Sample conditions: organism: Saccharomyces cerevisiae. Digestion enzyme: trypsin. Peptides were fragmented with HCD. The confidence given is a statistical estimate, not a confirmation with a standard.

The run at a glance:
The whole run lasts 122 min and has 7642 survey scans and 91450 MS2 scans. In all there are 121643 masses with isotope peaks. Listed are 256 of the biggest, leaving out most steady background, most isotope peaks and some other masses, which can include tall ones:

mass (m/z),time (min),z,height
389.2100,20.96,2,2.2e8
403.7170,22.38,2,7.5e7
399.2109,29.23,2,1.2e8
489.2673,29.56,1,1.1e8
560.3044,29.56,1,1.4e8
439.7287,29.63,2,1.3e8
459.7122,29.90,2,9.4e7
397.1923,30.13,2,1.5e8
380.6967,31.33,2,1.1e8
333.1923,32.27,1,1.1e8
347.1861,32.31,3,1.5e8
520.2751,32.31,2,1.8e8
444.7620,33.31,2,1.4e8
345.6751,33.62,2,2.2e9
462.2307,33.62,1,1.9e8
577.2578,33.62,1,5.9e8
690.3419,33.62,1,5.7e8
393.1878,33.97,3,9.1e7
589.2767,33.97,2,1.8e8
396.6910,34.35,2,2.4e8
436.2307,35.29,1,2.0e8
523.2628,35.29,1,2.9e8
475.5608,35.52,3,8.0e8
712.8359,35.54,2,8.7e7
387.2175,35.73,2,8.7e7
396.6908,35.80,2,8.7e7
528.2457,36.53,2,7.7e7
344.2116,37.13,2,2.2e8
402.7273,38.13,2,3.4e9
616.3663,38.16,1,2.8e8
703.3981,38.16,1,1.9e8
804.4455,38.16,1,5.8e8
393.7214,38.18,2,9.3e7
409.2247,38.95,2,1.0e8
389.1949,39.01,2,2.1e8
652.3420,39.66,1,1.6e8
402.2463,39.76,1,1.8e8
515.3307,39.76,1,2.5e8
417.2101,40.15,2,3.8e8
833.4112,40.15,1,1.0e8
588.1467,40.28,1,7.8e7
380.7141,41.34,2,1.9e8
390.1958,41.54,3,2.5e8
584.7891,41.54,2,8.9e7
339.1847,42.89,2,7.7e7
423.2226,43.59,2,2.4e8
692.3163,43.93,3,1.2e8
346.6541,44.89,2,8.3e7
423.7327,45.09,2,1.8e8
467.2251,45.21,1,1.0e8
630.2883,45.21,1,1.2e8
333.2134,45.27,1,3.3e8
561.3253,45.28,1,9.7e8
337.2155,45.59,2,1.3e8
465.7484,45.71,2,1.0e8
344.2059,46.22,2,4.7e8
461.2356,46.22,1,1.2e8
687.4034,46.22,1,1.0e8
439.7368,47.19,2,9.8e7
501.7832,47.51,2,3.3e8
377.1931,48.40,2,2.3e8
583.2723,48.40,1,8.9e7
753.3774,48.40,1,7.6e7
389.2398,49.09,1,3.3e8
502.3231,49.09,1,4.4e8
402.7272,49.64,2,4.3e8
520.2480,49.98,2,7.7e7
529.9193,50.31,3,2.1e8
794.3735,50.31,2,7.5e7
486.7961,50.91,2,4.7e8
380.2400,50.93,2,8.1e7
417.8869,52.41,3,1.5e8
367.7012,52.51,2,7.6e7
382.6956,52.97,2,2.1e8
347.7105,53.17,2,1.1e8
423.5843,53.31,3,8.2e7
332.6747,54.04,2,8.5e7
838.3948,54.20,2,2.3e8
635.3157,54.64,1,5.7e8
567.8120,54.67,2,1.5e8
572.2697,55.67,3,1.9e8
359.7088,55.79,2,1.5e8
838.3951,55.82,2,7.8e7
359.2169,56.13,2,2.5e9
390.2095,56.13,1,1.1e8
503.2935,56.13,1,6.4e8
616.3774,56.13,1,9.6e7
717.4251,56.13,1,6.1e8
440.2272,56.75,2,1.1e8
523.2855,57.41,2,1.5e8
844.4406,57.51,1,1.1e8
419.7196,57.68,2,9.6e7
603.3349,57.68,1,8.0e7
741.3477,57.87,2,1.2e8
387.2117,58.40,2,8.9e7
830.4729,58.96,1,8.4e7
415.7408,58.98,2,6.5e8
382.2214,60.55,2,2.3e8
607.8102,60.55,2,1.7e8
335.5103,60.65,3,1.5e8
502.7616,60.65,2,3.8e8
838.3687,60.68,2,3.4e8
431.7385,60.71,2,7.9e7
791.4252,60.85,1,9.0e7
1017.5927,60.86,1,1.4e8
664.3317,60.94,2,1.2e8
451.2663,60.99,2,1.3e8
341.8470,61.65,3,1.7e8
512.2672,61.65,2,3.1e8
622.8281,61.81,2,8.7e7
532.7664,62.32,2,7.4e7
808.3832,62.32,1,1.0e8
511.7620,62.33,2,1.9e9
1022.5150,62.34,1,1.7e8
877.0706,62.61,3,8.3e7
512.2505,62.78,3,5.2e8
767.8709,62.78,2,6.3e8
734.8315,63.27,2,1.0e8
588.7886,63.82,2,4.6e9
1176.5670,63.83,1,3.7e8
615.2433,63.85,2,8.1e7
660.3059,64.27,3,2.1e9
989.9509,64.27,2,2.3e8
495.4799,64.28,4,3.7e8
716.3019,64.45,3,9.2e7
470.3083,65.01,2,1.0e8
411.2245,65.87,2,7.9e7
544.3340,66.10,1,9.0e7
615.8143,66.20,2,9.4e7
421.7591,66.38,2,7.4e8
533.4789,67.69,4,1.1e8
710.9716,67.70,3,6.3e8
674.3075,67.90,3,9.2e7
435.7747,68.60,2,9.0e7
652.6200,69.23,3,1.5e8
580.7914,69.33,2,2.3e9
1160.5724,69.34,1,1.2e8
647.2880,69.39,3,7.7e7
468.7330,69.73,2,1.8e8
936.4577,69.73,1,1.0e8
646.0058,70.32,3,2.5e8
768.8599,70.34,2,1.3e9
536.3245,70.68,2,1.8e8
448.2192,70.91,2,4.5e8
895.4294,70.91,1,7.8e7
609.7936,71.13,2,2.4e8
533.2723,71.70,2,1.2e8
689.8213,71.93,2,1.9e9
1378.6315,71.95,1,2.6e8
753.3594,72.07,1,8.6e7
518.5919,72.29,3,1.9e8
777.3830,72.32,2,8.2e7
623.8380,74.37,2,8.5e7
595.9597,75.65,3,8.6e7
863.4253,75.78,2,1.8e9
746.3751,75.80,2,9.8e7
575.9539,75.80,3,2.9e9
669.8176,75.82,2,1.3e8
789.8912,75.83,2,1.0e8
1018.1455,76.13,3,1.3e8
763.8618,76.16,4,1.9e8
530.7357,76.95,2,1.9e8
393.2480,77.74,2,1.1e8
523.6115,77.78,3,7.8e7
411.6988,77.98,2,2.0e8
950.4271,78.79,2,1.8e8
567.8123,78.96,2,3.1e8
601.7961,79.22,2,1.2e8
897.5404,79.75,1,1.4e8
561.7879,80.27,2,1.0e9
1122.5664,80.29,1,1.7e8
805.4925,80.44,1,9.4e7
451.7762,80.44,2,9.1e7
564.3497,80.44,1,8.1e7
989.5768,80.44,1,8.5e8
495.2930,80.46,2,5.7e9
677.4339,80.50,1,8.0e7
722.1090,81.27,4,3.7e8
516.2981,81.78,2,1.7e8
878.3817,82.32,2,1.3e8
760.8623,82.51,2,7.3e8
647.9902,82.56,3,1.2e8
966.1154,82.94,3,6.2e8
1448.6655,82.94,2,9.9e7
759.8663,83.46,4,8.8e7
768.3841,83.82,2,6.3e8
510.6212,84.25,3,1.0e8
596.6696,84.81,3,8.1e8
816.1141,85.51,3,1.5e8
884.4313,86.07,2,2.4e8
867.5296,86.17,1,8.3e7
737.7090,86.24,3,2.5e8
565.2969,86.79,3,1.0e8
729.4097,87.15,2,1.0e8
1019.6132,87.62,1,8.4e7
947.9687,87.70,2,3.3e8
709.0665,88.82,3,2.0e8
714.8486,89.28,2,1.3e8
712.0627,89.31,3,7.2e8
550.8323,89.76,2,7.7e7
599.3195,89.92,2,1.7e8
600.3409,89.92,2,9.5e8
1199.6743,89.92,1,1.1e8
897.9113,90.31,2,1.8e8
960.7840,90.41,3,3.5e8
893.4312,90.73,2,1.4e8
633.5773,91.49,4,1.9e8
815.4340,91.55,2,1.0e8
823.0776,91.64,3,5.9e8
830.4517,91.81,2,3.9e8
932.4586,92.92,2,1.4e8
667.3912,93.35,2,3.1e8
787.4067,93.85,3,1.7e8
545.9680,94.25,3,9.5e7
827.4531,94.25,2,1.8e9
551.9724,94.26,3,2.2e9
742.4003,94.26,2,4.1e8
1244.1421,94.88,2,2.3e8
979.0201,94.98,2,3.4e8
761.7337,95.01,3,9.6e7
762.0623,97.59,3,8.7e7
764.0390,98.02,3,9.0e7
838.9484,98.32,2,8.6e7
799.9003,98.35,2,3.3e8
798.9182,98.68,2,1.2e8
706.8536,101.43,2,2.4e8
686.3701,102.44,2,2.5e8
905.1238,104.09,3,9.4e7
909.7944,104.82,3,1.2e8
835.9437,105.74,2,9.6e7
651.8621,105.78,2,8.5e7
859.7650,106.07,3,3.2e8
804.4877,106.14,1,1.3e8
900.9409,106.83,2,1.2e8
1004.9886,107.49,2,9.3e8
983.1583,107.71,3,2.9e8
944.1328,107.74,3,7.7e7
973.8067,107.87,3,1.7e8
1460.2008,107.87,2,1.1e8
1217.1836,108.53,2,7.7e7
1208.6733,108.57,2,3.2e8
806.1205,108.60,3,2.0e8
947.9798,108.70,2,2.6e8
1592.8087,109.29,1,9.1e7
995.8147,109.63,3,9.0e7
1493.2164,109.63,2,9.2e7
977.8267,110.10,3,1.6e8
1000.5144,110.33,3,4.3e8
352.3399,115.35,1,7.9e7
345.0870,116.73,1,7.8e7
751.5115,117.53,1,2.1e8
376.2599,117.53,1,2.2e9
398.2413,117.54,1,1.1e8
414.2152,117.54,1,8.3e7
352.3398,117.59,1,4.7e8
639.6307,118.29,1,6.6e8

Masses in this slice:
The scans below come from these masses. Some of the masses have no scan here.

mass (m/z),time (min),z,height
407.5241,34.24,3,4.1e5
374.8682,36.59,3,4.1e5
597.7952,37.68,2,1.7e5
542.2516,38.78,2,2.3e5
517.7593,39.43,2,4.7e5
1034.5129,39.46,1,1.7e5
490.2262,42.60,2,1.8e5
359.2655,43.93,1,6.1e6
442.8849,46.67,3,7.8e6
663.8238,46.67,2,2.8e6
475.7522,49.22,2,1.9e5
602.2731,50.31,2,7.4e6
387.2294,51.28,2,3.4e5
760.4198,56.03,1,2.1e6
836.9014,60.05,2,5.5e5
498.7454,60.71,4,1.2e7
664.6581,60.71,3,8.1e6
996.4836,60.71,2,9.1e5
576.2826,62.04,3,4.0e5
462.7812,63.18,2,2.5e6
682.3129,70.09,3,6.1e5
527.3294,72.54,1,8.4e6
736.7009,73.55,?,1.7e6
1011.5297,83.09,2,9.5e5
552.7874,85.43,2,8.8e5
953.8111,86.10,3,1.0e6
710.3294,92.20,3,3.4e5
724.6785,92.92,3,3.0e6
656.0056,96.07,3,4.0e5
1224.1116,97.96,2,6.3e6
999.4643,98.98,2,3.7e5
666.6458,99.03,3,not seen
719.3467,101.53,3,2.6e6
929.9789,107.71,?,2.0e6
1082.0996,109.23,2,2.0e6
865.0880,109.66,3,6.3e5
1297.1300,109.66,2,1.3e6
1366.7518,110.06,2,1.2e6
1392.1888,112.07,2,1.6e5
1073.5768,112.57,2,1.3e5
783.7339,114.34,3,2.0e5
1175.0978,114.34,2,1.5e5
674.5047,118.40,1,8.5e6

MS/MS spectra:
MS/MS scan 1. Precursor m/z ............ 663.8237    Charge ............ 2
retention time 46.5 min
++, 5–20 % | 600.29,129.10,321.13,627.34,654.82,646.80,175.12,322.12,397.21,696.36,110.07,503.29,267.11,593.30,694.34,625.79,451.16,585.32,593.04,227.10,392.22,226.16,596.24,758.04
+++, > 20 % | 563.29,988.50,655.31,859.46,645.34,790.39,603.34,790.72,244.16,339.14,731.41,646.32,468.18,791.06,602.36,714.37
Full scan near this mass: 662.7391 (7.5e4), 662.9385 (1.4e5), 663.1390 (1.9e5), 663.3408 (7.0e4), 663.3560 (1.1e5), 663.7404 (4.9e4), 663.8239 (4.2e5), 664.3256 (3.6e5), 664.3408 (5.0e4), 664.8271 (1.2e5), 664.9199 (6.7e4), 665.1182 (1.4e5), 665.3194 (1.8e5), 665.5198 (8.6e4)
Interpreted peaks: 563.29 y9++, 988.50 y8, 655.31 precursor-NH3++, 859.46 y7, 339.14 b3, 731.41 y6, 468.18 b4, 602.36 y5, 321.13 b3-H2O, 654.82 precursor-H2O++, 175.12 y1, 322.12 b3-NH3, 110.07 imm(H), 503.29 y4, 267.11 internal-HE, 451.16 b4-NH3, 596.24 b5
Match: SNHEQEVNTLR
Posterior probability: 99%

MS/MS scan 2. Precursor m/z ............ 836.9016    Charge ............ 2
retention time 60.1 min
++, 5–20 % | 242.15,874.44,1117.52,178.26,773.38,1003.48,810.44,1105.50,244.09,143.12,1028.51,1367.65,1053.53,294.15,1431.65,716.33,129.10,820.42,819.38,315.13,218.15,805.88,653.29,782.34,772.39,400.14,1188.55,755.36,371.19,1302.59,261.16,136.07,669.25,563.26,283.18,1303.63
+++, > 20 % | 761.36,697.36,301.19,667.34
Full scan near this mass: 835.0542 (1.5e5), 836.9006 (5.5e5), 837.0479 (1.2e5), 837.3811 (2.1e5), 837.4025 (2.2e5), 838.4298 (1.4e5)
Interpreted peaks: 761.36 y7, 697.36 y7-CH4SO, 242.15 b2, 874.44 y8, 1117.52 y10, 1003.48 y9, 810.44 y8-CH4SO, 244.09 internal-EN, 1367.65 y13-CH4SO, 1053.53 y10-CH4SO, 1431.65 y13, 716.33 y13++, 315.13 internal-ENA, 653.29 b6-NH3, 782.34 b7-NH3, 1188.55 y11, 371.19 b3, 1302.59 y12, 563.26 y5
Match: IQENANEIPTGSM(ox)PR
Posterior probability: 99%

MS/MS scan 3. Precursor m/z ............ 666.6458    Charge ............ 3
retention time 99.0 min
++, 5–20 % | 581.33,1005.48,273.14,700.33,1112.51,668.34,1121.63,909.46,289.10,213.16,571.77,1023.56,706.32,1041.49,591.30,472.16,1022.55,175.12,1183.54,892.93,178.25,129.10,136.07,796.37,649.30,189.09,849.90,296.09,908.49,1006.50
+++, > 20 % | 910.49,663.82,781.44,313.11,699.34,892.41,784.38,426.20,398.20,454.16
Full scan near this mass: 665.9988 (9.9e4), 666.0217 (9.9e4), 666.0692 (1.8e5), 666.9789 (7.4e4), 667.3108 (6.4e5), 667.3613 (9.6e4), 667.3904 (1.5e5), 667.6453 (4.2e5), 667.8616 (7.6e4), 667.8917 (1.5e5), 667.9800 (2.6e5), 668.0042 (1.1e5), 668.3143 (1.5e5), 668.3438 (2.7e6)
Interpreted peaks: 273.14 a2, 1112.51 y9, 1041.49 y8, 175.12 y1, 1183.54 y10, 136.07 imm(Y)
Match: NWLDASQAASTEEYKER
Posterior probability: 70%

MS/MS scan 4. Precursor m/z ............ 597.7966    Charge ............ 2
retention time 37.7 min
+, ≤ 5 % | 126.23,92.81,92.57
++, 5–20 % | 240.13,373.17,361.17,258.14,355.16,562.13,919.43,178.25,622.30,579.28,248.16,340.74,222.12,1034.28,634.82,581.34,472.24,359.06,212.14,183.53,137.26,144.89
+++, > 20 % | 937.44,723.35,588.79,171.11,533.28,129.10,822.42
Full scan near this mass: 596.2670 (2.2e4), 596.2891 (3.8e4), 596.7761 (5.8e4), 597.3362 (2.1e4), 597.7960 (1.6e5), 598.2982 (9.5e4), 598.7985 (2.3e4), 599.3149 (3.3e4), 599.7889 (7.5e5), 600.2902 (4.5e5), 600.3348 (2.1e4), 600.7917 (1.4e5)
Interpreted peaks: 937.44 y9, 723.35 y7, 588.79 precursor-H2O++, 533.28 y10++, 129.10 y1-H2O, 822.42 y8, 240.13 b2-H2O, 373.17 b3, 361.17 internal-SATT, 258.14 b2, 355.16 b3-H2O, 919.43 y9-H2O, 622.30 y6, 248.16 y2, 472.24 b4
Match: (ac)-SKDVTDSATTK
Posterior probability: 85%

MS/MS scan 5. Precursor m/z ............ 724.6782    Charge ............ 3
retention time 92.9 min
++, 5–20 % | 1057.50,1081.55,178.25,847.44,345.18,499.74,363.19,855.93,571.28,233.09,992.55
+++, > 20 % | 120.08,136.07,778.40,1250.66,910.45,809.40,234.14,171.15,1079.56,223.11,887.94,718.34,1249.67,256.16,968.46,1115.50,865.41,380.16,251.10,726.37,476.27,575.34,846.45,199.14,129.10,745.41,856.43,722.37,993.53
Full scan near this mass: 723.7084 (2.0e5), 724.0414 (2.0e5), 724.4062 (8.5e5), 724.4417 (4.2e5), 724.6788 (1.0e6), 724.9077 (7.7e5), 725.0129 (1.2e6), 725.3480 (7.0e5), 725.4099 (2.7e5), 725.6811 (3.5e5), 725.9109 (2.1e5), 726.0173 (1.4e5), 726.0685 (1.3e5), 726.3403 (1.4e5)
Interpreted peaks: 120.08 imm(F), 136.07 imm(Y), 910.45 y8, 809.40 y7, 234.14 y2, 223.11 a2, 887.94 y15++, 718.34 internal-PTKDEF, 1115.50 b9, 380.16 b3-H2O, 251.10 b2, 476.27 y4, 575.34 y5, 846.45 y8-CH4SO, 129.10 y1-H2O, 745.41 y7-CH4SO, 856.43 y15-CH4SO++ isotope, 722.37 y6, 993.53 y9-CH4SO, 345.18 y3-H2O, 363.19 y3, 855.93 y15-CH4SO++, 233.09 b2-H2O
Match: YSFPTKDEFFTSM(ox)VLESK
Posterior probability: 99%

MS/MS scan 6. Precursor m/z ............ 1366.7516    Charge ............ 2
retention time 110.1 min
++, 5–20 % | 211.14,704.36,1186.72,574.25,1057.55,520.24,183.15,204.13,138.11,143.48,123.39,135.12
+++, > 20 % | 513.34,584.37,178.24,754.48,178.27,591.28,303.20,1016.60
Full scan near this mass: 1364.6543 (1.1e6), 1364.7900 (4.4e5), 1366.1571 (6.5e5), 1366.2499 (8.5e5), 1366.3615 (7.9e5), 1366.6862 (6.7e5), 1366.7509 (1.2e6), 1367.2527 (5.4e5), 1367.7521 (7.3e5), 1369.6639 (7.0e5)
Interpreted peaks: 513.34 y5, 584.37 y6, 754.48 y8, 591.28 b5, 303.20 y3, 1016.60 y10, 211.14 internal-PL, 704.36 b6, 1186.72 y12, 574.25 b5-NH3, 520.24 b4, 183.15 internal-PL-CO, 204.13 y2
Match: QYDLAIELENKLDGIYVGIAPLVGK at M+1
Posterior probability: 90%

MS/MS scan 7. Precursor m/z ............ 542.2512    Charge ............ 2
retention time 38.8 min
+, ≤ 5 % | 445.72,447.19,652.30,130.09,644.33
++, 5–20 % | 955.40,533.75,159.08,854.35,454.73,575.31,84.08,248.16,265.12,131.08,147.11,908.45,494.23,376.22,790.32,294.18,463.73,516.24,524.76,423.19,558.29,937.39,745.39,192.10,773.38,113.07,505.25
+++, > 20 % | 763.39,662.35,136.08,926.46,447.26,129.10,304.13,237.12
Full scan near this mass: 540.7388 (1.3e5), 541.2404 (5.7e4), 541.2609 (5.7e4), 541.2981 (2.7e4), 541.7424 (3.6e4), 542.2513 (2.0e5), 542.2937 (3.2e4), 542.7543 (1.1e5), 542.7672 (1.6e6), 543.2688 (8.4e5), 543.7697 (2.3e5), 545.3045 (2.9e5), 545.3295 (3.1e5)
Interpreted peaks: 129.10 y1-H2O, 955.40 y8, 854.35 y7, 84.08 imm(K-NH3), 265.12 b5-H2O++, 147.11 y1, 790.32 b7, 294.18 y2, 937.39 b8, 652.30 y5, 130.09 y1-NH3
Match: KTSDDNEFK
Posterior probability: 90%
Probably co-isolated: GTYTSQAQTK (2+), giving 159.08 b2, 248.16 y2, 376.22 y3, 423.19 b4, 447.26 y4, 575.31 y5, 662.35 y6, 763.39 y7, 926.46 y8

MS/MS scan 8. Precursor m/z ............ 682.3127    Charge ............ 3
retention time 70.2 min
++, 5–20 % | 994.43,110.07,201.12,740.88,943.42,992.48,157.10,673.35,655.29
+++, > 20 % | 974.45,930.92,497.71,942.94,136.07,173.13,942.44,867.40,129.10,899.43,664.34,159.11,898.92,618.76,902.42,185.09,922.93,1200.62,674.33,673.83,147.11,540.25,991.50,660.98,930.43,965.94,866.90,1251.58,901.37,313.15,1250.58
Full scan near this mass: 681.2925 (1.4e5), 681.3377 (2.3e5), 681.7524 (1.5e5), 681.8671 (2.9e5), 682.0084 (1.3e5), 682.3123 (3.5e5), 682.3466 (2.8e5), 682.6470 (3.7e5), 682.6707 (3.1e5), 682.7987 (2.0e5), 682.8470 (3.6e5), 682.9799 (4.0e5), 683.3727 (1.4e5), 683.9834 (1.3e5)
Interpreted peaks: 974.45 y18++, 930.92 y17++, 867.40 y15++ isotope, 129.10 y1-H2O, 902.42 y16++, 185.09 b2, 147.11 y1, 540.25 b7-H2O, 660.98 precursor-CH4SO+++, 965.94 y18-NH3++, 866.90 y15++, 1251.58 y10, 313.15 b4, 110.07 imm(H), 157.10 a2
Match: PSGASTGVHEALEM(ox)RDEDK
Posterior probability: 90%

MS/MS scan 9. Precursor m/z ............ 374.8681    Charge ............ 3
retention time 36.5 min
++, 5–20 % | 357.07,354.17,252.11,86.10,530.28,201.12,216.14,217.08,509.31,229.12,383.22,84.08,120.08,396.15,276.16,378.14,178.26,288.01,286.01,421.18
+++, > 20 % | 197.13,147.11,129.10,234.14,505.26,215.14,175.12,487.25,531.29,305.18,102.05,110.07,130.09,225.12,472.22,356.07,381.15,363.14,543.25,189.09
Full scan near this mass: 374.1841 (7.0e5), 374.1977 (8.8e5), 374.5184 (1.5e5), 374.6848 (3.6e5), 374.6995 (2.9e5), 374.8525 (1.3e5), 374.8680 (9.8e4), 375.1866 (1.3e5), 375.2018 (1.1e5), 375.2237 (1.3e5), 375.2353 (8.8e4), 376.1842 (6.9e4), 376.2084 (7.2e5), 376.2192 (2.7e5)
Interpreted peaks: 147.11 y1, 129.10 y1-H2O, 102.05 imm(E), 130.09 y1-NH3, 472.22 b4, 543.25 b5, 509.31 y4, 84.08 imm(K-NH3), 120.08 imm(F)
Match: GREEAASFKK
Posterior probability: 90%

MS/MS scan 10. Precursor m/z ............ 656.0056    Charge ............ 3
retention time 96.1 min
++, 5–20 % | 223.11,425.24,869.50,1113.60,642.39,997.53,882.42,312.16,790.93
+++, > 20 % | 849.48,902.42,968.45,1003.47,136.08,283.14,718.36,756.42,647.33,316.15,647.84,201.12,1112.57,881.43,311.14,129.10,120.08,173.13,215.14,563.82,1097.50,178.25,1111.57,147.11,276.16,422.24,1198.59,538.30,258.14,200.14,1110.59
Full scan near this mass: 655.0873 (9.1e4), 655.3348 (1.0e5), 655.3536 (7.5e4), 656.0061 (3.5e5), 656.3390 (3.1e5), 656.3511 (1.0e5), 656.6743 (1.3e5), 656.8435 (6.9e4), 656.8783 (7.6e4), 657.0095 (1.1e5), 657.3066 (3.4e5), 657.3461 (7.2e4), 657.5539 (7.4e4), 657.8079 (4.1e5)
Interpreted peaks: 968.45 y8, 136.08 imm(Y), 718.36 y6, 756.42 b7, 647.33 y5, 881.43 y7, 129.10 y1-H2O, 1097.50 y9, 147.11 y1, 276.16 y2, 258.14 y2-H2O, 200.14 b2, 425.24 b4-NH3, 869.50 b8, 642.39 b6
Match: AKLESLNLESYAEELEK
Posterior probability: 99%

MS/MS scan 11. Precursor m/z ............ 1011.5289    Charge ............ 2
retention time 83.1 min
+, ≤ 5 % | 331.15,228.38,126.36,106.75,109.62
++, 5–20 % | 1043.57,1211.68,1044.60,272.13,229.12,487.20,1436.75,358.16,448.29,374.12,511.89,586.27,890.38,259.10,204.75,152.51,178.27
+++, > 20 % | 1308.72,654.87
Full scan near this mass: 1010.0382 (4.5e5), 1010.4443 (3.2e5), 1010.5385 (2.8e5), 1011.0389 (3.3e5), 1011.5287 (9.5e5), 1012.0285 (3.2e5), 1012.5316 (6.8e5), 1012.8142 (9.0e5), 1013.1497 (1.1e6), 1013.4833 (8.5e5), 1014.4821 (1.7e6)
Interpreted peaks: 1308.72 y13, 654.87 y13++, 1043.57 y10, 1211.68 y12, 229.12 b2, 487.20 b4, 358.16 b3, 374.12 internal-DEE, 586.27 b5
Match: LDEEVQPPAPSALSQATLR
Posterior probability: 90%

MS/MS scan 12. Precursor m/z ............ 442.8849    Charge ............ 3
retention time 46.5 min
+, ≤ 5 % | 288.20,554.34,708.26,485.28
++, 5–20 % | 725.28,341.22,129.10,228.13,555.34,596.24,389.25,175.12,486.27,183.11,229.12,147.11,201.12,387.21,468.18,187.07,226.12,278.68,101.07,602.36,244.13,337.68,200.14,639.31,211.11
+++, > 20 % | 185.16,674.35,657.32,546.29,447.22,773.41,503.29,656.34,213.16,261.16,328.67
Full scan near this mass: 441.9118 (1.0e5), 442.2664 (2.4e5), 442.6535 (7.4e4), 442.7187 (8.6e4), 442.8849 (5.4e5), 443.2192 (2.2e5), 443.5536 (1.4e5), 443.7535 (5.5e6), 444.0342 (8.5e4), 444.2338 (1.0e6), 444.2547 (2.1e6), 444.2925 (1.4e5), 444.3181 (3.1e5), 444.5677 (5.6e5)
Same neutral mass as scan 1, in a different charge state and at about the same time. Recurring here: that scan's b4, b5, y1, y4 and y5.
Interpreted peaks: 503.29 y4, 725.28 b6, 596.24 b5, 389.25 y3, 175.12 y1, 486.27 y4-NH3, 468.18 b4, 101.07 imm(Q), 602.36 y5, 288.20 y2, 708.26 b6-NH3, 485.28 y4-H2O
Match: SNHEQEVNTLR
Posterior probability: 99%
Probably co-isolated: IVQVGENK (2+), giving 147.11 y1, 213.16 b2, 261.16 y2, 341.22 b3, 447.22 y4, 546.29 y5, 674.35 y6, 773.41 y7

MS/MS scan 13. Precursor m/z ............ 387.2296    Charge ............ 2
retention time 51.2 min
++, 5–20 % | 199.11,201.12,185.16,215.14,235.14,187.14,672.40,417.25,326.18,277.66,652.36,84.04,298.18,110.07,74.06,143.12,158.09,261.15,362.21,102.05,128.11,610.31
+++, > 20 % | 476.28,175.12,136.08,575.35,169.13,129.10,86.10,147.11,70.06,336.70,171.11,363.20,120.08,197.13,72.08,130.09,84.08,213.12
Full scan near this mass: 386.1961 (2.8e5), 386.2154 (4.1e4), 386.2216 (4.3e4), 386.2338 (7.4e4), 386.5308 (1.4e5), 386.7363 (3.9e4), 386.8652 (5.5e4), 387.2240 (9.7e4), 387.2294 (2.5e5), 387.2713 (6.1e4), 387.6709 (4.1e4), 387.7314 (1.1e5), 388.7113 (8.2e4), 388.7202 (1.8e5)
Interpreted peaks: 476.28 y4, 175.12 y1, 575.35 y5, 169.13 internal-PV-CO, 86.10 imm(L/I), 70.06 imm(P), 336.70 y6++, 171.11 a2, 363.20 y3, 197.13 internal-PV, 72.08 imm(V), 199.11 b2, 215.14 internal-LT, 187.14 internal-LT-CO, 672.40 y6, 298.18 b3, 74.06 a1, 158.09 y1-NH3
Match: TPVLTSR
Posterior probability: 99%

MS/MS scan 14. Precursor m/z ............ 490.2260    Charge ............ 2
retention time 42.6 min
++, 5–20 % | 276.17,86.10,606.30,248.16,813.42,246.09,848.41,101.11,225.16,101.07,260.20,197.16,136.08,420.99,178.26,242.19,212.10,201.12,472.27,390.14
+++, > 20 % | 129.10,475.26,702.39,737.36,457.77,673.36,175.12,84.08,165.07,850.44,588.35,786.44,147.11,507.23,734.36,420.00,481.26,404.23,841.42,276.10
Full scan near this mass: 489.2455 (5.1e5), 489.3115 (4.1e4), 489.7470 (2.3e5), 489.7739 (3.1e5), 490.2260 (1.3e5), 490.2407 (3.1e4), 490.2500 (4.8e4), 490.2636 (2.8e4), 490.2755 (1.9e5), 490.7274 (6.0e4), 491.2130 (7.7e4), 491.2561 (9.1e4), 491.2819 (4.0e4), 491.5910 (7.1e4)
Interpreted peaks: 175.12 y1, 507.23 y4, 734.36 y6, 276.17 y2, 606.30 y5, 246.09 b2, 848.41 y7, 101.07 imm(Q)
Match: MNQVC[+71.0371]GTR
Posterior probability: 90%

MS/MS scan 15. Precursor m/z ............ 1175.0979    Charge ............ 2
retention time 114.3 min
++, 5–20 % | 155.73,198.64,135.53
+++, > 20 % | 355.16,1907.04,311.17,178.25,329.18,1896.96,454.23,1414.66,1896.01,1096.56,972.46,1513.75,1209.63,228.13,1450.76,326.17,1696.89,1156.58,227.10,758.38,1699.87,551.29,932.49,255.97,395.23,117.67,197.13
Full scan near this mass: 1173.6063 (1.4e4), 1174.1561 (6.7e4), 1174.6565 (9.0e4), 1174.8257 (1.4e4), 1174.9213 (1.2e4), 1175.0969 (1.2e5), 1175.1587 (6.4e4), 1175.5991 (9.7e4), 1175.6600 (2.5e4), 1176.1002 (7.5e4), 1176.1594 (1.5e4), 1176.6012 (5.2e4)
Interpreted peaks: 355.16 internal-PEQ, 454.23 b4, 1414.66 y12, 972.46 y8, 1513.75 y13, 326.17 b3, 1156.58 y10, 758.38 y6, 1699.87 y15, 551.29 b5, 395.23 y3, 197.13 b2
Match: VPEQPVSVVEEAIDVAYETFK
Posterior probability: 99%

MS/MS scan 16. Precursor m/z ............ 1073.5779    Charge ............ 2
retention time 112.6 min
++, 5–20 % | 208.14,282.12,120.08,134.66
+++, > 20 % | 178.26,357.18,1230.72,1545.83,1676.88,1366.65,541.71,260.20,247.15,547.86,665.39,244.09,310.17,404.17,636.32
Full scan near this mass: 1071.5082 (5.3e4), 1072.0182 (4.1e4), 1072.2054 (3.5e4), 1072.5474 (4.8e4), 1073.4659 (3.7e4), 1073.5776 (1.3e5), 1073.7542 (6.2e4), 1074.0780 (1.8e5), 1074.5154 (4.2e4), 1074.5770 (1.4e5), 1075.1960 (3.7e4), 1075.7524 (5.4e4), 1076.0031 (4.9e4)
Interpreted peaks: 357.18 b3, 1230.72 y10, 1545.83 y13, 1676.88 y14, 665.39 y5, 310.17 y2
Match: IDQLMNSNPLEIIELIYK
Posterior probability: 90%

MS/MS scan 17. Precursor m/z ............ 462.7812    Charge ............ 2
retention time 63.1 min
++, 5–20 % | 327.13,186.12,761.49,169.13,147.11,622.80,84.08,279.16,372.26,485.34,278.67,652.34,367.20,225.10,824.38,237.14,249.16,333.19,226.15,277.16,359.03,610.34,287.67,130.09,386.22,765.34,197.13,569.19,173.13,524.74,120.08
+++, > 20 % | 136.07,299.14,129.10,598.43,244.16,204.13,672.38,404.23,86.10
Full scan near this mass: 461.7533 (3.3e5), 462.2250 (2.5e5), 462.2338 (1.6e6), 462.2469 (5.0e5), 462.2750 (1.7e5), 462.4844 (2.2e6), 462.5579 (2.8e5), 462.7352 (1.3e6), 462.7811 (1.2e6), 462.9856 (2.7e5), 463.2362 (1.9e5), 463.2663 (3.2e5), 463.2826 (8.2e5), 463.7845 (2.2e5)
Interpreted peaks: 136.07 imm(Y), 299.14 a2, 129.10 y1-H2O, 598.43 y5, 244.16 y2, 86.10 imm(L/I), 327.13 b2, 761.49 y6, 147.11 y1, 84.08 imm(K-NH3), 372.26 y3, 485.34 y4, 249.16 internal-YL-CO, 226.15 y2-H2O, 277.16 internal-YL, 130.09 y1-NH3
Match: YYLIKPK
Posterior probability: 99%

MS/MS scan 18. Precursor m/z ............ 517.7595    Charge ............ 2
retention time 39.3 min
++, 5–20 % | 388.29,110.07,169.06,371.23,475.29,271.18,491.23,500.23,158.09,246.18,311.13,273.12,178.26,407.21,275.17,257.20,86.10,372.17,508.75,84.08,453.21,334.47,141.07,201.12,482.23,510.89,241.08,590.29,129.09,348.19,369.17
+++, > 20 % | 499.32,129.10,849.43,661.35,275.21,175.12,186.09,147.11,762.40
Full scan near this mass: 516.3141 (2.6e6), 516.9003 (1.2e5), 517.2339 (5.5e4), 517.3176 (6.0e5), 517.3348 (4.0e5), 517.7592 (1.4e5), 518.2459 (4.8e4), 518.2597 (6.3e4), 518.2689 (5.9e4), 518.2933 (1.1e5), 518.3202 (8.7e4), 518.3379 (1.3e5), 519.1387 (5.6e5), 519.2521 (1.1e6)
Interpreted peaks: 129.10 y1-H2O, 849.43 y8, 661.35 y6, 186.09 b2, 147.11 y1, 762.40 y7, 169.06 b2-NH3, 371.23 y3-NH3, 475.29 y4, 158.09 a2, 273.12 b3, 275.17 y2, 86.10 imm(L/I), 508.75 precursor-H2O++, 84.08 imm(K-NH3), 482.23 y9++
Match: ANSTGESLQK
Posterior probability: 99%

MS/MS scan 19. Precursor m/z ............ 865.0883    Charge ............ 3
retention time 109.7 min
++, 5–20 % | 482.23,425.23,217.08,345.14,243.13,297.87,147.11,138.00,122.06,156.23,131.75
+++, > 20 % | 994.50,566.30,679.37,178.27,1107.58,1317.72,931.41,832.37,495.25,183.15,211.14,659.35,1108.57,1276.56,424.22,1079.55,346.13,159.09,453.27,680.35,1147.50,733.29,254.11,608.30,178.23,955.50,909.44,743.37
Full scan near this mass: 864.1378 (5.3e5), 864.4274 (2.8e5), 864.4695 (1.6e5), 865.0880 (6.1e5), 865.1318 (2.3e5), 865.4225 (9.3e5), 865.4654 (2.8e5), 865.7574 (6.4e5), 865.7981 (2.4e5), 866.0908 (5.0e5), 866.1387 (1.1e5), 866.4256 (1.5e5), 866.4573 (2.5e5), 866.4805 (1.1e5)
Interpreted peaks: 994.50 y8, 566.30 y5, 679.37 y6, 1107.58 y9, 1317.72 y11, 931.41 b9, 832.37 b8, 495.25 y4, 183.15 internal-PL-CO, 211.14 internal-PL, 659.35 y11++, 1276.56 b12, 424.22 y3, 346.13 internal-SEE, 159.09 imm(W), 453.27 internal-EPLI, 1147.50 b11, 733.29 b7, 217.08 internal-SE, 243.13 internal-IE, 147.11 y1
Match: ATGQEMDVVSEEPLIEWLAANYK
Posterior probability: 99%

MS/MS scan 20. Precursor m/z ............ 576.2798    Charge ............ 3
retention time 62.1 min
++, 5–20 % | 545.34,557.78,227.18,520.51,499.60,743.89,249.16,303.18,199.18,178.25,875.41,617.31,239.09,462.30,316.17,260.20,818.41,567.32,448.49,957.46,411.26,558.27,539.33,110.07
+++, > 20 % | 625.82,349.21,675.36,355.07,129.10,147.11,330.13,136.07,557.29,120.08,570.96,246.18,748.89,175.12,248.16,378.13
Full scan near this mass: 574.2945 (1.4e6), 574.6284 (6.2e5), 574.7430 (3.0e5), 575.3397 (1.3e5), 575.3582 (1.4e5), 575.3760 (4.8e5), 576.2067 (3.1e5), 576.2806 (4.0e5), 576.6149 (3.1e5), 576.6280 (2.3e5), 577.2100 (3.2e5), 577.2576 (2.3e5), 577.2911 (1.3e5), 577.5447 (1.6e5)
Interpreted peaks: 625.82 y10++, 675.36 y11++, 557.29 y9++, 120.08 imm(F), 748.89 y12++, 175.12 y1, 378.13 b3, 303.18 y2, 617.31 y10-NH3++, 957.46 y8, 110.07 imm(H)
Match: DDFVHRPSNNLEQR
Posterior probability: 99%

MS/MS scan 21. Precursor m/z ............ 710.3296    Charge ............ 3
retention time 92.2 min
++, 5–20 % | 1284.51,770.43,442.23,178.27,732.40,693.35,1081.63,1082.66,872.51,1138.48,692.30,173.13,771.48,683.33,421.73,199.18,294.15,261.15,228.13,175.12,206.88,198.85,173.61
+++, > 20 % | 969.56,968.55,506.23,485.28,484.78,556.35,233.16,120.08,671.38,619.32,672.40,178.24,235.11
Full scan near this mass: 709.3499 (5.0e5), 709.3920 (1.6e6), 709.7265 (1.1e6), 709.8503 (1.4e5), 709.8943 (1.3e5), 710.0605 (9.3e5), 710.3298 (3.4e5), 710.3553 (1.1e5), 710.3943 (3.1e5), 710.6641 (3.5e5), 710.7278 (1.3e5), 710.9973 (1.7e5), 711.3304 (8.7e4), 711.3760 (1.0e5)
Interpreted peaks: 506.23 y4, 120.08 imm(F), 619.32 y5, 235.11 a2, 1284.51 b11, 442.23 y4-CH4SO, 732.40 y6, 294.15 y2
Match: DFSEENKDDGFLILPDM(ox)K
Posterior probability: 90%

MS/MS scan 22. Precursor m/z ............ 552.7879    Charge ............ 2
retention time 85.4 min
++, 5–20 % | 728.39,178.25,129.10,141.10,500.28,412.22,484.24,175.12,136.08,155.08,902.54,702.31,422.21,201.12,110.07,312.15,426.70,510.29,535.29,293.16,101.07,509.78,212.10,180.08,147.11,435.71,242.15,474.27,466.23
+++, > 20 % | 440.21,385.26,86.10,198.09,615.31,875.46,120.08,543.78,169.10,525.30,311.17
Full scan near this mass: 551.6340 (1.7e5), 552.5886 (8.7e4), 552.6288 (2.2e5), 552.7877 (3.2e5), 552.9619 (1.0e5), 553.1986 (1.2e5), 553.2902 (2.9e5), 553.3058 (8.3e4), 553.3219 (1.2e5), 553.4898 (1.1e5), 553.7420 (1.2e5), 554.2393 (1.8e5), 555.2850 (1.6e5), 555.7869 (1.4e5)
Interpreted peaks: 385.26 y3, 86.10 imm(L/I), 615.31 y5, 875.46 y7, 120.08 imm(F), 543.78 precursor-H2O++, 728.39 y6, 500.28 y4, 175.12 y1, 702.31 b6-H2O, 101.07 a1, 212.10 b2-H2O
Match: QTFLDDPLR
Posterior probability: 99%

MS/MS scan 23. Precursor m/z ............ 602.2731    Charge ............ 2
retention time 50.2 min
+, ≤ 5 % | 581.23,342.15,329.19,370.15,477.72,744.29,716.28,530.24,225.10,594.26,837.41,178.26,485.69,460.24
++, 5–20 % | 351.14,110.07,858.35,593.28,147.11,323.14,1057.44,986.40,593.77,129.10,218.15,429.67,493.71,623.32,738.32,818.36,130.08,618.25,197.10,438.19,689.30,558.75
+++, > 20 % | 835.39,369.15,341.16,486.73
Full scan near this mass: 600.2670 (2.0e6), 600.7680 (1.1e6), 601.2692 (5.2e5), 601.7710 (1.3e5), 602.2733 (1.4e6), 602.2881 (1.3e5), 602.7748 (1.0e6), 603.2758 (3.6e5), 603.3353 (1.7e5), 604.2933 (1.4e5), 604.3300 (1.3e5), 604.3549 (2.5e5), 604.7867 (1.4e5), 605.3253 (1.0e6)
Interpreted peaks: 835.39 y7, 369.15 b4, 341.16 a4, 486.73 y8++, 351.14 b4-H2O, 110.07 imm(H), 858.35 b8, 593.28 precursor-H2O++, 147.11 y1, 1057.44 b10, 986.40 b9, 593.77 precursor-NH3++, 129.10 y1-H2O, 218.15 y2, 429.67 b8++, 493.71 b9++, 623.32 y5, 818.36 y7-NH3, 130.08 y1-NH3, 618.25 internal-PDYNQ, 197.10 internal-SH-CO, 558.75 y10++, 581.23 b6, 329.19 y3-NH3, 477.72 y8-H2O++, 744.29 b7, 530.24 y9++, 225.10 internal-SH
Match: SGSHPDYNQAK
Posterior probability: 99%

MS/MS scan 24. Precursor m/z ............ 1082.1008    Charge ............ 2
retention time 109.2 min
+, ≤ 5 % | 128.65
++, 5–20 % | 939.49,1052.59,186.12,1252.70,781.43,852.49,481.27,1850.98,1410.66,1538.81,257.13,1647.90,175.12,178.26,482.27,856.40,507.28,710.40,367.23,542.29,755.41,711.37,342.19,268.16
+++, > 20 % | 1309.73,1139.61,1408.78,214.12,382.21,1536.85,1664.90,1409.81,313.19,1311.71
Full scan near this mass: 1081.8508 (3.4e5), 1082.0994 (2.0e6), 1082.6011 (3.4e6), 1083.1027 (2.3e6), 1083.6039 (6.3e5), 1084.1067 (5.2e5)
Interpreted peaks: 1309.73 y12, 1139.61 y10, 1408.78 y13, 214.12 b2, 382.21 b4-H2O, 1536.85 y14, 1664.90 y15, 313.19 b3, 1311.71 b13, 939.49 y8, 1052.59 y9, 186.12 a2, 1252.70 y11, 781.43 y6, 852.49 y7, 481.27 b5-H2O, 1850.98 y17, 257.13 internal-QQ, 1647.90 y15-NH3, 175.12 y1, 710.40 y5, 755.41 b7
Match: NVVSVQQVGLSLSAAQFLFR
Posterior probability: 99%

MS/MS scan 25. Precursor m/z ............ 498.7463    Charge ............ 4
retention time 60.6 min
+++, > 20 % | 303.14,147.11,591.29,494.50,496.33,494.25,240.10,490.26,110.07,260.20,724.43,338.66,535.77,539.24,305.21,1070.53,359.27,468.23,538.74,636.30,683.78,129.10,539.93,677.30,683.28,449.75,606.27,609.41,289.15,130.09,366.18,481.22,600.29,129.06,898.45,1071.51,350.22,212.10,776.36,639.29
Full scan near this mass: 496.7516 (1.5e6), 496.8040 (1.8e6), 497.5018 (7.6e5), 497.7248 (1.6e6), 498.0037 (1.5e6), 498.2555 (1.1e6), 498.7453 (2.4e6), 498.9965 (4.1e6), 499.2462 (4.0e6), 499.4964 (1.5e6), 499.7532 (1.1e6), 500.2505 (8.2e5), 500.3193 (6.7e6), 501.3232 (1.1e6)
Interpreted peaks: 303.14 b5-H2O++, 147.11 y1, 591.29 y10-H2O++, 494.50 precursor-NH3++++, 496.33 y4, 494.25 precursor-H2O++++, 240.10 b2-NH3, 110.07 imm(H), 260.20 y2, 724.43 y6, 338.66 b6-H2O++, 535.77 y9++, 539.24 b10-H2O++ isotope, 305.21 y5++, 1070.53 y9, 359.27 y3, 468.23 b4-H2O, 538.74 b10-H2O++, 683.78 b12-H2O++ isotope, 129.10 y1-H2O, 677.30 b6-NH3, 683.28 b12-H2O++, 449.75 y7++, 606.27 b5-NH3, 609.41 y5, 130.09 y1-NH3, 366.18 internal-DIH, 600.29 y10++, 350.22 internal-IHV
Match: QQTQHAVEGDC[+71.0371]DIHVLK
Posterior probability: 90%

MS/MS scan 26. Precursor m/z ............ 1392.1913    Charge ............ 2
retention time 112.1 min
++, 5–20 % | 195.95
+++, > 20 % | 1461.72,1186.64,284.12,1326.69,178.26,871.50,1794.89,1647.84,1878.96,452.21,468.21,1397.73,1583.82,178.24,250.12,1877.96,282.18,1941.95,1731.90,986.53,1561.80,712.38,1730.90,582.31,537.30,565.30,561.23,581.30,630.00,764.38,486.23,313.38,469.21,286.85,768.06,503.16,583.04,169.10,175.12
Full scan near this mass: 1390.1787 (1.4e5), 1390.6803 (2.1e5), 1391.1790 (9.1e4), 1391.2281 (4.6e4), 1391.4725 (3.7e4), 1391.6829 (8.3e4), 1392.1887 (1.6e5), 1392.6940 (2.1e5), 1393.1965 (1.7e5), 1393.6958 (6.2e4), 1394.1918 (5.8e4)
Interpreted peaks: 1461.72 y13, 1186.64 y10, 284.12 internal-PDA, 871.50 y7, 1794.89 y16, 1647.84 y15, 452.21 internal-PDAPA, 1397.73 y13-CH4SO, 250.12 a2, 282.18 internal-PAI, 1941.95 y17, 1731.90 y16-CH4SO isotope, 986.53 y8, 1730.90 y16-CH4SO, 565.30 internal-PDAPAI, 561.23 b5, 175.12 y1
Match: NYPDAPAIFFSVAGM(ox)SIDENLNLLR
Posterior probability: 90%

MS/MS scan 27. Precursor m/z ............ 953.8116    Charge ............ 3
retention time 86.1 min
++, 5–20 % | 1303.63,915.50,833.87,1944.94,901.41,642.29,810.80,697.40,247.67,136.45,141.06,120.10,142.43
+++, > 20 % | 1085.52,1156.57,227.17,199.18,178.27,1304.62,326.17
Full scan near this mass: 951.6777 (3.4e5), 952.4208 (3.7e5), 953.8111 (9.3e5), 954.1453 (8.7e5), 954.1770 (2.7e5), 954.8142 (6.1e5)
Interpreted peaks: 1085.52 y10, 1156.57 y11, 227.17 b2, 199.18 a2, 1304.62 y12 isotope, 326.17 internal-PVE, 1303.63 y12, 915.50 b8, 1944.94 y18
Match: IILNSSC[+71.0371]LPVESTQFAPSDSNSHTLK
Posterior probability: 60%

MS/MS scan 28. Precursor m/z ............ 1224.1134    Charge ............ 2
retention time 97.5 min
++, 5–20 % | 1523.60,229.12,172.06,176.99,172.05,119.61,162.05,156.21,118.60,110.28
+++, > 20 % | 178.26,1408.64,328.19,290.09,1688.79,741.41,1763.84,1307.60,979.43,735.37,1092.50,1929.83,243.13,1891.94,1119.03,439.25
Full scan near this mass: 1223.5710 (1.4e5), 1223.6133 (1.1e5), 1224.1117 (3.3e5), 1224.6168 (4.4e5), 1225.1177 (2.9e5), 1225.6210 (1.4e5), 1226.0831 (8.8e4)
Interpreted peaks: 1408.64 y12, 1763.84 y15, 1307.60 y11, 979.43 y8, 735.37 y6, 1092.50 y9, 243.13 b2
Match: IEVQTLQNLTNTLDEQETETK
Posterior probability: 90%

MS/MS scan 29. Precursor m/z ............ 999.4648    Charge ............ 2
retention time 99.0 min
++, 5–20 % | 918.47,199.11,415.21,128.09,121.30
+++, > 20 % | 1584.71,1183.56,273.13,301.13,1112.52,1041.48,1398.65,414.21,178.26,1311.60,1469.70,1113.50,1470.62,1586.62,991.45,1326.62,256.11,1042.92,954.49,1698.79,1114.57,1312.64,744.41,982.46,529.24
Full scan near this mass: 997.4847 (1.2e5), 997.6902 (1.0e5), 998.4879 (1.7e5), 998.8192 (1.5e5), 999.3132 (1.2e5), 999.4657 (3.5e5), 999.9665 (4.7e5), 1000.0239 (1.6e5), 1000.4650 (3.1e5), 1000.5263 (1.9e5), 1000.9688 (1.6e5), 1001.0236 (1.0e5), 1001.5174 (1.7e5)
Interpreted peaks: 1584.71 y14, 1183.56 y10, 273.13 a2, 301.13 b2, 1112.52 y9, 1041.48 y8, 1398.65 y12, 414.21 b3, 1311.60 y11, 1469.70 y13, 529.24 b4
Match: NWLDASQAASTEEYKER
Posterior probability: 99%

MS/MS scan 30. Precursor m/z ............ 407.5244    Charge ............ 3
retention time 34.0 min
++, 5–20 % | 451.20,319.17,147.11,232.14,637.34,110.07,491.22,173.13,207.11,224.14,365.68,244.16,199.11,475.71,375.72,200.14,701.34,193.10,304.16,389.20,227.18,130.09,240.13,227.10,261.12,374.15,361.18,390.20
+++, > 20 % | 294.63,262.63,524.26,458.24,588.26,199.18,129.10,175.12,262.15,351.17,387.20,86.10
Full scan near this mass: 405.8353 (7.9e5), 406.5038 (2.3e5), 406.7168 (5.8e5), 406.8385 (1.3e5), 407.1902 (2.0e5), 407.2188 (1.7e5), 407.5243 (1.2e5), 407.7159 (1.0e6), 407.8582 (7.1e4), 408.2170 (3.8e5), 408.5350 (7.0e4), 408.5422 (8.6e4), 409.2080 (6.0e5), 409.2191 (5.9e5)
Interpreted peaks: 175.12 y1, 262.15 y2, 491.22 y4, 365.68 b6++, 475.71 y8++
Match: NRSDEKNDSR
Posterior probability: 90%

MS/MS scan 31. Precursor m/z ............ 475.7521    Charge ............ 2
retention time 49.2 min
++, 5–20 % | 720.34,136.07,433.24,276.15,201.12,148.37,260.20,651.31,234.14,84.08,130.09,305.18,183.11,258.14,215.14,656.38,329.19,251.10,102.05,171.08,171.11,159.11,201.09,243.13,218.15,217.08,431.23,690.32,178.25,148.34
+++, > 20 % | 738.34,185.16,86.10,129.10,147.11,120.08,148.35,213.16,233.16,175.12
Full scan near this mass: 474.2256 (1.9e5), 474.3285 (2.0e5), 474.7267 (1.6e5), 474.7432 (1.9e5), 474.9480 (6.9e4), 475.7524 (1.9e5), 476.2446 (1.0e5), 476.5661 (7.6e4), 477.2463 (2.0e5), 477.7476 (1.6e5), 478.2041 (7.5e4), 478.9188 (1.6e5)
Interpreted peaks: 738.34 y8, 185.16 a2, 86.10 imm(L/I), 129.10 y1-H2O, 147.11 y1, 213.16 b2, 720.34 y8-H2O, 433.24 y5, 201.12 y2-NH3, 651.31 y7, 84.08 imm(K-NH3), 130.09 y1-NH3, 305.18 y3, 218.15 y2
Match: VISSMGASAK
Posterior probability: 99%

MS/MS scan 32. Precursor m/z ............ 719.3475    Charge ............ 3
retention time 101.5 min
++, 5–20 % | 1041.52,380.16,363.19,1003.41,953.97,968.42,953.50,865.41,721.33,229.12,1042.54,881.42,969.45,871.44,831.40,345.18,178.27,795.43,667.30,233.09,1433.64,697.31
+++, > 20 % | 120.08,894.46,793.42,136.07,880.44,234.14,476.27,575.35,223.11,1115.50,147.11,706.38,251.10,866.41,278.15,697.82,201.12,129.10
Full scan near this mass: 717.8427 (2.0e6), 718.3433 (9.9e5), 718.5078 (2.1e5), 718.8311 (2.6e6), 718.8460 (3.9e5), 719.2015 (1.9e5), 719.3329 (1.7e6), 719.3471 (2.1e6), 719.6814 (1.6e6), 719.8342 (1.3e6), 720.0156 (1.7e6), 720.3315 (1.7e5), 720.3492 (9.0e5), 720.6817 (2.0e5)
Relative to scan 5, this peptide measures about 15.99 Da lighter. Shared peaks include that scan's b2, b9, y2, y3, y4 and y5. Shifted by that mass: scan 5's y6 to 706.38, y7 to 793.42, y8 to 894.46.
Interpreted peaks: 120.08 imm(F), 894.46 y8, 793.42 y7, 136.07 imm(Y), 234.14 y2, 476.27 y4, 575.35 y5, 223.11 a2, 1115.50 b9, 147.11 y1, 706.38 y6, 251.10 b2, 129.10 y1-H2O, 1041.52 y9, 380.16 b3-H2O, 363.19 y3, 968.42 b8, 871.44 y15-NH3++, 831.40 y14++, 345.18 y3-H2O, 233.09 b2-H2O, 1433.64 b12-NH3
Match: YSFPTKDEFFTSMVLESK
Posterior probability: 99%

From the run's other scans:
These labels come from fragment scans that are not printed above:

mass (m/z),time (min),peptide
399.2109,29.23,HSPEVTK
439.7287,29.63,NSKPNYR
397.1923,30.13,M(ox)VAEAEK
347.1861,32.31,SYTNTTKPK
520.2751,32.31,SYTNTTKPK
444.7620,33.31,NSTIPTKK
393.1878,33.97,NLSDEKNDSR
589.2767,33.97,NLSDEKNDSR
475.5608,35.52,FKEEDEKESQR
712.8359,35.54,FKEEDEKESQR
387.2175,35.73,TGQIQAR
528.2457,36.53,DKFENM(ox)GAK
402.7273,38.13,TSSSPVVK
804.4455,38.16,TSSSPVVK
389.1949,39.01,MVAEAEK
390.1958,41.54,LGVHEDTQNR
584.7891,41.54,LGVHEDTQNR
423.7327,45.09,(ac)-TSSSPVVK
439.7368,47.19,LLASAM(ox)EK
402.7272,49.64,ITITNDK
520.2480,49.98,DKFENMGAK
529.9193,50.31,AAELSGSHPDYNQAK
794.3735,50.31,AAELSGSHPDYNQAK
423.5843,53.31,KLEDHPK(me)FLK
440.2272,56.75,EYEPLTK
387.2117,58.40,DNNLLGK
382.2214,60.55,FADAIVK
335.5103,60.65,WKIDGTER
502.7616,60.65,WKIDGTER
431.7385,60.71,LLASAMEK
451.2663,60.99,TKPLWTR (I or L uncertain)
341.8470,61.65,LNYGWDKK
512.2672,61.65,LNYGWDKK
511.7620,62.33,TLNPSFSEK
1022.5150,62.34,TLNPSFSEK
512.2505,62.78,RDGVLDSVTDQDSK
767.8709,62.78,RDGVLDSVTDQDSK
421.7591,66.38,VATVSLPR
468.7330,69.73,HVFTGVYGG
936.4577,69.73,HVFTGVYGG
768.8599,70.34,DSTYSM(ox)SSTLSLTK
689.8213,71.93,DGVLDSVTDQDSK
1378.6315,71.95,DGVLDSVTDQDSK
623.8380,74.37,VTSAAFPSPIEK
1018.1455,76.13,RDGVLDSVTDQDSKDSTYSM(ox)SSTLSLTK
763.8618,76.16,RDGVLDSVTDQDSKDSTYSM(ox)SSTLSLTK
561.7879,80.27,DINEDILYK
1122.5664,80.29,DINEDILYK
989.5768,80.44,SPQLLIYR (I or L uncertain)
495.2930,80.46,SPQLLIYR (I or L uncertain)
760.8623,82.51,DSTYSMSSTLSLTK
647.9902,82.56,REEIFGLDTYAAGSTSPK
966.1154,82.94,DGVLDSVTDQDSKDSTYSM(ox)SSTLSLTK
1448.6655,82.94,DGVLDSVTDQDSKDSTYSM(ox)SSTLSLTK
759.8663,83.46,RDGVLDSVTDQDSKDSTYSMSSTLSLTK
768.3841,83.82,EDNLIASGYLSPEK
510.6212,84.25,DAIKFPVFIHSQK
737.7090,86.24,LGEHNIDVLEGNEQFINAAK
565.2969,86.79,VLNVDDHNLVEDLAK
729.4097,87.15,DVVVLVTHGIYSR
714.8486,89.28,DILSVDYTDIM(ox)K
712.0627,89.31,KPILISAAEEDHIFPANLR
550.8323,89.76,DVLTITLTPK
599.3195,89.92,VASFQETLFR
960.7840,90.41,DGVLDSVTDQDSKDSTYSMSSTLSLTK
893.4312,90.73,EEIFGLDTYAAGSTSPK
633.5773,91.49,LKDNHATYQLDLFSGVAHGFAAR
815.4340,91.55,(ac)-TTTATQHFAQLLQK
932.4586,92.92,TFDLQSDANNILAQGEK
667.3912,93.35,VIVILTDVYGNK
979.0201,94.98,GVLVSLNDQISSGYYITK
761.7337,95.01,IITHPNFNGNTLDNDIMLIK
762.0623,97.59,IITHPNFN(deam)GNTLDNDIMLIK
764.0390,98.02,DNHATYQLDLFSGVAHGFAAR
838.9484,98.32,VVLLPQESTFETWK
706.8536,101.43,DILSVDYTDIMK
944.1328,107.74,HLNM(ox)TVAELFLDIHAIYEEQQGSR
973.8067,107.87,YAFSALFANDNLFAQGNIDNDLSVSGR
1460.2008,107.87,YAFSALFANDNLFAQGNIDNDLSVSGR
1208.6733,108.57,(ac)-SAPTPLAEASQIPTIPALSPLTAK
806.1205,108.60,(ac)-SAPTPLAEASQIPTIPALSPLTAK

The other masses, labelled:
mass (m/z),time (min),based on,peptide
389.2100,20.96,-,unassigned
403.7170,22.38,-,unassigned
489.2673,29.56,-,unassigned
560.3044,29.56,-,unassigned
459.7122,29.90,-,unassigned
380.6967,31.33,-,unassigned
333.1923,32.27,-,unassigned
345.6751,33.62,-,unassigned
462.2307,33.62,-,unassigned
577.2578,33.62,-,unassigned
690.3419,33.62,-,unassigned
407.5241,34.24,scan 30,NRSDEKNDSR
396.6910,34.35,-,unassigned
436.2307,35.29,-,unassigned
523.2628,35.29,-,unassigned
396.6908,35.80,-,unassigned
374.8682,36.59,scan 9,GREEAASFKK
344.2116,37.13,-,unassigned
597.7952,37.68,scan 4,(ac)-SKDVTDSATTK
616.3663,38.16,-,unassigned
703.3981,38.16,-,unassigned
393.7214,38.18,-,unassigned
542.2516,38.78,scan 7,KTSDDNEFK
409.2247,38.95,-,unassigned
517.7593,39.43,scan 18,ANSTGESLQK
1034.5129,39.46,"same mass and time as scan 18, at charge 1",ANSTGESLQK
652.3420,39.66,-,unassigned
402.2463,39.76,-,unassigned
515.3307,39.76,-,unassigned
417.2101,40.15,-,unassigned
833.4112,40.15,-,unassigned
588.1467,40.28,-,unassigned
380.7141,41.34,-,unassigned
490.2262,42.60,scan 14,MNQVC[+71.0371]GTR
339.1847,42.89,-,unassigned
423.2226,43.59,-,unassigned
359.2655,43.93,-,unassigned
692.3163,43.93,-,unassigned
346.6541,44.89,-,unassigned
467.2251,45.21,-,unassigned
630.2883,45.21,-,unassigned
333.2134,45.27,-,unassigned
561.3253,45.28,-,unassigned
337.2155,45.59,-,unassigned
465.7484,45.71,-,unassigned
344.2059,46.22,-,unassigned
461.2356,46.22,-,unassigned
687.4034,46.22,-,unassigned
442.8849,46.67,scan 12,SNHEQEVNTLR
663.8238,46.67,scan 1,SNHEQEVNTLR
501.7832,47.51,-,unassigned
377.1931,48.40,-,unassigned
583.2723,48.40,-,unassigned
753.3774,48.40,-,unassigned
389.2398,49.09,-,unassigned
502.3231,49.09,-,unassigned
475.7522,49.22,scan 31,VISSMGASAK
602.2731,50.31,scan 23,SGSHPDYNQAK
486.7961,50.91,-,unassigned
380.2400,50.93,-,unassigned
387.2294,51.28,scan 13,TPVLTSR
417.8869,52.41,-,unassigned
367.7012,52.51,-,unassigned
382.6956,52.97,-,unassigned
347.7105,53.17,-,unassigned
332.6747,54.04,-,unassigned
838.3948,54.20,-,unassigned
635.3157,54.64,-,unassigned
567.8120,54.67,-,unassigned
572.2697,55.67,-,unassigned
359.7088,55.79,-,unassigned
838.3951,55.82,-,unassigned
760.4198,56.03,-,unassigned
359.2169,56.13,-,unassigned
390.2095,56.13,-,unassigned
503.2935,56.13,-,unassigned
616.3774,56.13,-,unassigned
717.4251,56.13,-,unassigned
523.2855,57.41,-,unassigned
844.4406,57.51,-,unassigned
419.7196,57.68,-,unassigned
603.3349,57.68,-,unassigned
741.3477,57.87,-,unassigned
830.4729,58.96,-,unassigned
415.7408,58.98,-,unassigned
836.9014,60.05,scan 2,IQENANEIPTGSM(ox)PR
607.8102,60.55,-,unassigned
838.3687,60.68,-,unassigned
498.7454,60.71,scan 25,QQTQHAVEGDC[+71.0371]DIHVLK
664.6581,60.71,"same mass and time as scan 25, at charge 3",QQTQHAVEGDC[+71.0371]DIHVLK
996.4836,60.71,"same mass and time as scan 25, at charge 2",QQTQHAVEGDC[+71.0371]DIHVLK
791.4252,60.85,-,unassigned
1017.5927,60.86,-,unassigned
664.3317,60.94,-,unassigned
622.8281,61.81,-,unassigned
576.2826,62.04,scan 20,DDFVHRPSNNLEQR
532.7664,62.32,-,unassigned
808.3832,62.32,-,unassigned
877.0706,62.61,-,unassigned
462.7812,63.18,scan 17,YYLIKPK
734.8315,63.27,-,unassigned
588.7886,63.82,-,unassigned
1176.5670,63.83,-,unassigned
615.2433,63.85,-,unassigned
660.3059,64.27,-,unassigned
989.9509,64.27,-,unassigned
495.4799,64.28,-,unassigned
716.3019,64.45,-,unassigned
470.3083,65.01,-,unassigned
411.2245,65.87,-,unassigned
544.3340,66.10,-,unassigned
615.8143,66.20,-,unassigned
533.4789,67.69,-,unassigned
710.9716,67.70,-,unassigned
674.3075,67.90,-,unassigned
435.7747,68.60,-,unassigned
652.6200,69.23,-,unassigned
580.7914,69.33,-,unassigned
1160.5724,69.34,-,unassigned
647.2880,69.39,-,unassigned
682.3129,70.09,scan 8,PSGASTGVHEALEM(ox)RDEDK
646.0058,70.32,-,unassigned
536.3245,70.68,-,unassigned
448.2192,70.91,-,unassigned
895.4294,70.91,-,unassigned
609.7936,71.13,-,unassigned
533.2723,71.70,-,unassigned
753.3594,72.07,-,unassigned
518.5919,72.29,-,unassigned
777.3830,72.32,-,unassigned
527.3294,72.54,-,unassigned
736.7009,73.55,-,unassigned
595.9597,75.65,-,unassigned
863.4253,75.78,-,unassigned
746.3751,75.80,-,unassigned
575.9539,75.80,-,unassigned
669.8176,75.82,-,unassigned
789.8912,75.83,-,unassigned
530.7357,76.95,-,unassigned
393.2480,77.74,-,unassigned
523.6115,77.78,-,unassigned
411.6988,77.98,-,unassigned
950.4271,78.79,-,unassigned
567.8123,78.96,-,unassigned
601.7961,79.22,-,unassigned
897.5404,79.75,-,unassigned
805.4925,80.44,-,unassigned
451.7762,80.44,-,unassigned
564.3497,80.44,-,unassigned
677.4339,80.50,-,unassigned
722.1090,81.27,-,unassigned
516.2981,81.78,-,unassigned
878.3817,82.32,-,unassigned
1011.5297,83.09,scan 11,LDEEVQPPAPSALSQATLR
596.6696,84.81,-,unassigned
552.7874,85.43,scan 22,QTFLDDPLR
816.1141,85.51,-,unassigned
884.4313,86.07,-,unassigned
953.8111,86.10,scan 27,IILNSSC[+71.0371]LPVESTQFAPSDSNSHTLK (uncertain)
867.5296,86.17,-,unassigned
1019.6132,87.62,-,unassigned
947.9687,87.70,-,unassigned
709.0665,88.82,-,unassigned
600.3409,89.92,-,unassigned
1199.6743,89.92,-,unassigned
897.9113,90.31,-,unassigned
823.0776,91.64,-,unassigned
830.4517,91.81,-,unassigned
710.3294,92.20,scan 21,DFSEENKDDGFLILPDM(ox)K
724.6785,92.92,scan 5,YSFPTKDEFFTSM(ox)VLESK
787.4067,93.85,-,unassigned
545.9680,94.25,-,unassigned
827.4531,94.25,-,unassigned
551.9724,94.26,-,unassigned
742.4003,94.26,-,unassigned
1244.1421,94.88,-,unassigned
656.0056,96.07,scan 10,AKLESLNLESYAEELEK
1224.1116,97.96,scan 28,IEVQTLQNLTNTLDEQETETK
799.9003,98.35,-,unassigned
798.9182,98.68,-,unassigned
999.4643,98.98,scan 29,NWLDASQAASTEEYKER
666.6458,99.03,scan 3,NWLDASQAASTEEYKER (uncertain)
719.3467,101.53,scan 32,YSFPTKDEFFTSMVLESK
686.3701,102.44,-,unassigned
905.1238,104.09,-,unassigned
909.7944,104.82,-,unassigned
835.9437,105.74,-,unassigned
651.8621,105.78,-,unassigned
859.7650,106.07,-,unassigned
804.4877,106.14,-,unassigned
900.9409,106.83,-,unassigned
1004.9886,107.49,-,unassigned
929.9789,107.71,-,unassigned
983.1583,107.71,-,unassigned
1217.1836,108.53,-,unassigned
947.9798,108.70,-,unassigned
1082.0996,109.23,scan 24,NVVSVQQVGLSLSAAQFLFR
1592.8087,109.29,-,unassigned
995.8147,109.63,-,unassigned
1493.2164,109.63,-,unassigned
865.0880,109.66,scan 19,ATGQEMDVVSEEPLIEWLAANYK
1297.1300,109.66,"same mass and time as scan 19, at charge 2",ATGQEMDVVSEEPLIEWLAANYK
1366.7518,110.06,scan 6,QYDLAIELENKLDGIYVGIAPLVGK at M+1
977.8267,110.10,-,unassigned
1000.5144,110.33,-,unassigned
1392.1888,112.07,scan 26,NYPDAPAIFFSVAGM(ox)SIDENLNLLR
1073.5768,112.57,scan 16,IDQLMNSNPLEIIELIYK
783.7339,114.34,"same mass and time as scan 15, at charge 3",VPEQPVSVVEEAIDVAYETFK
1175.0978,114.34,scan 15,VPEQPVSVVEEAIDVAYETFK
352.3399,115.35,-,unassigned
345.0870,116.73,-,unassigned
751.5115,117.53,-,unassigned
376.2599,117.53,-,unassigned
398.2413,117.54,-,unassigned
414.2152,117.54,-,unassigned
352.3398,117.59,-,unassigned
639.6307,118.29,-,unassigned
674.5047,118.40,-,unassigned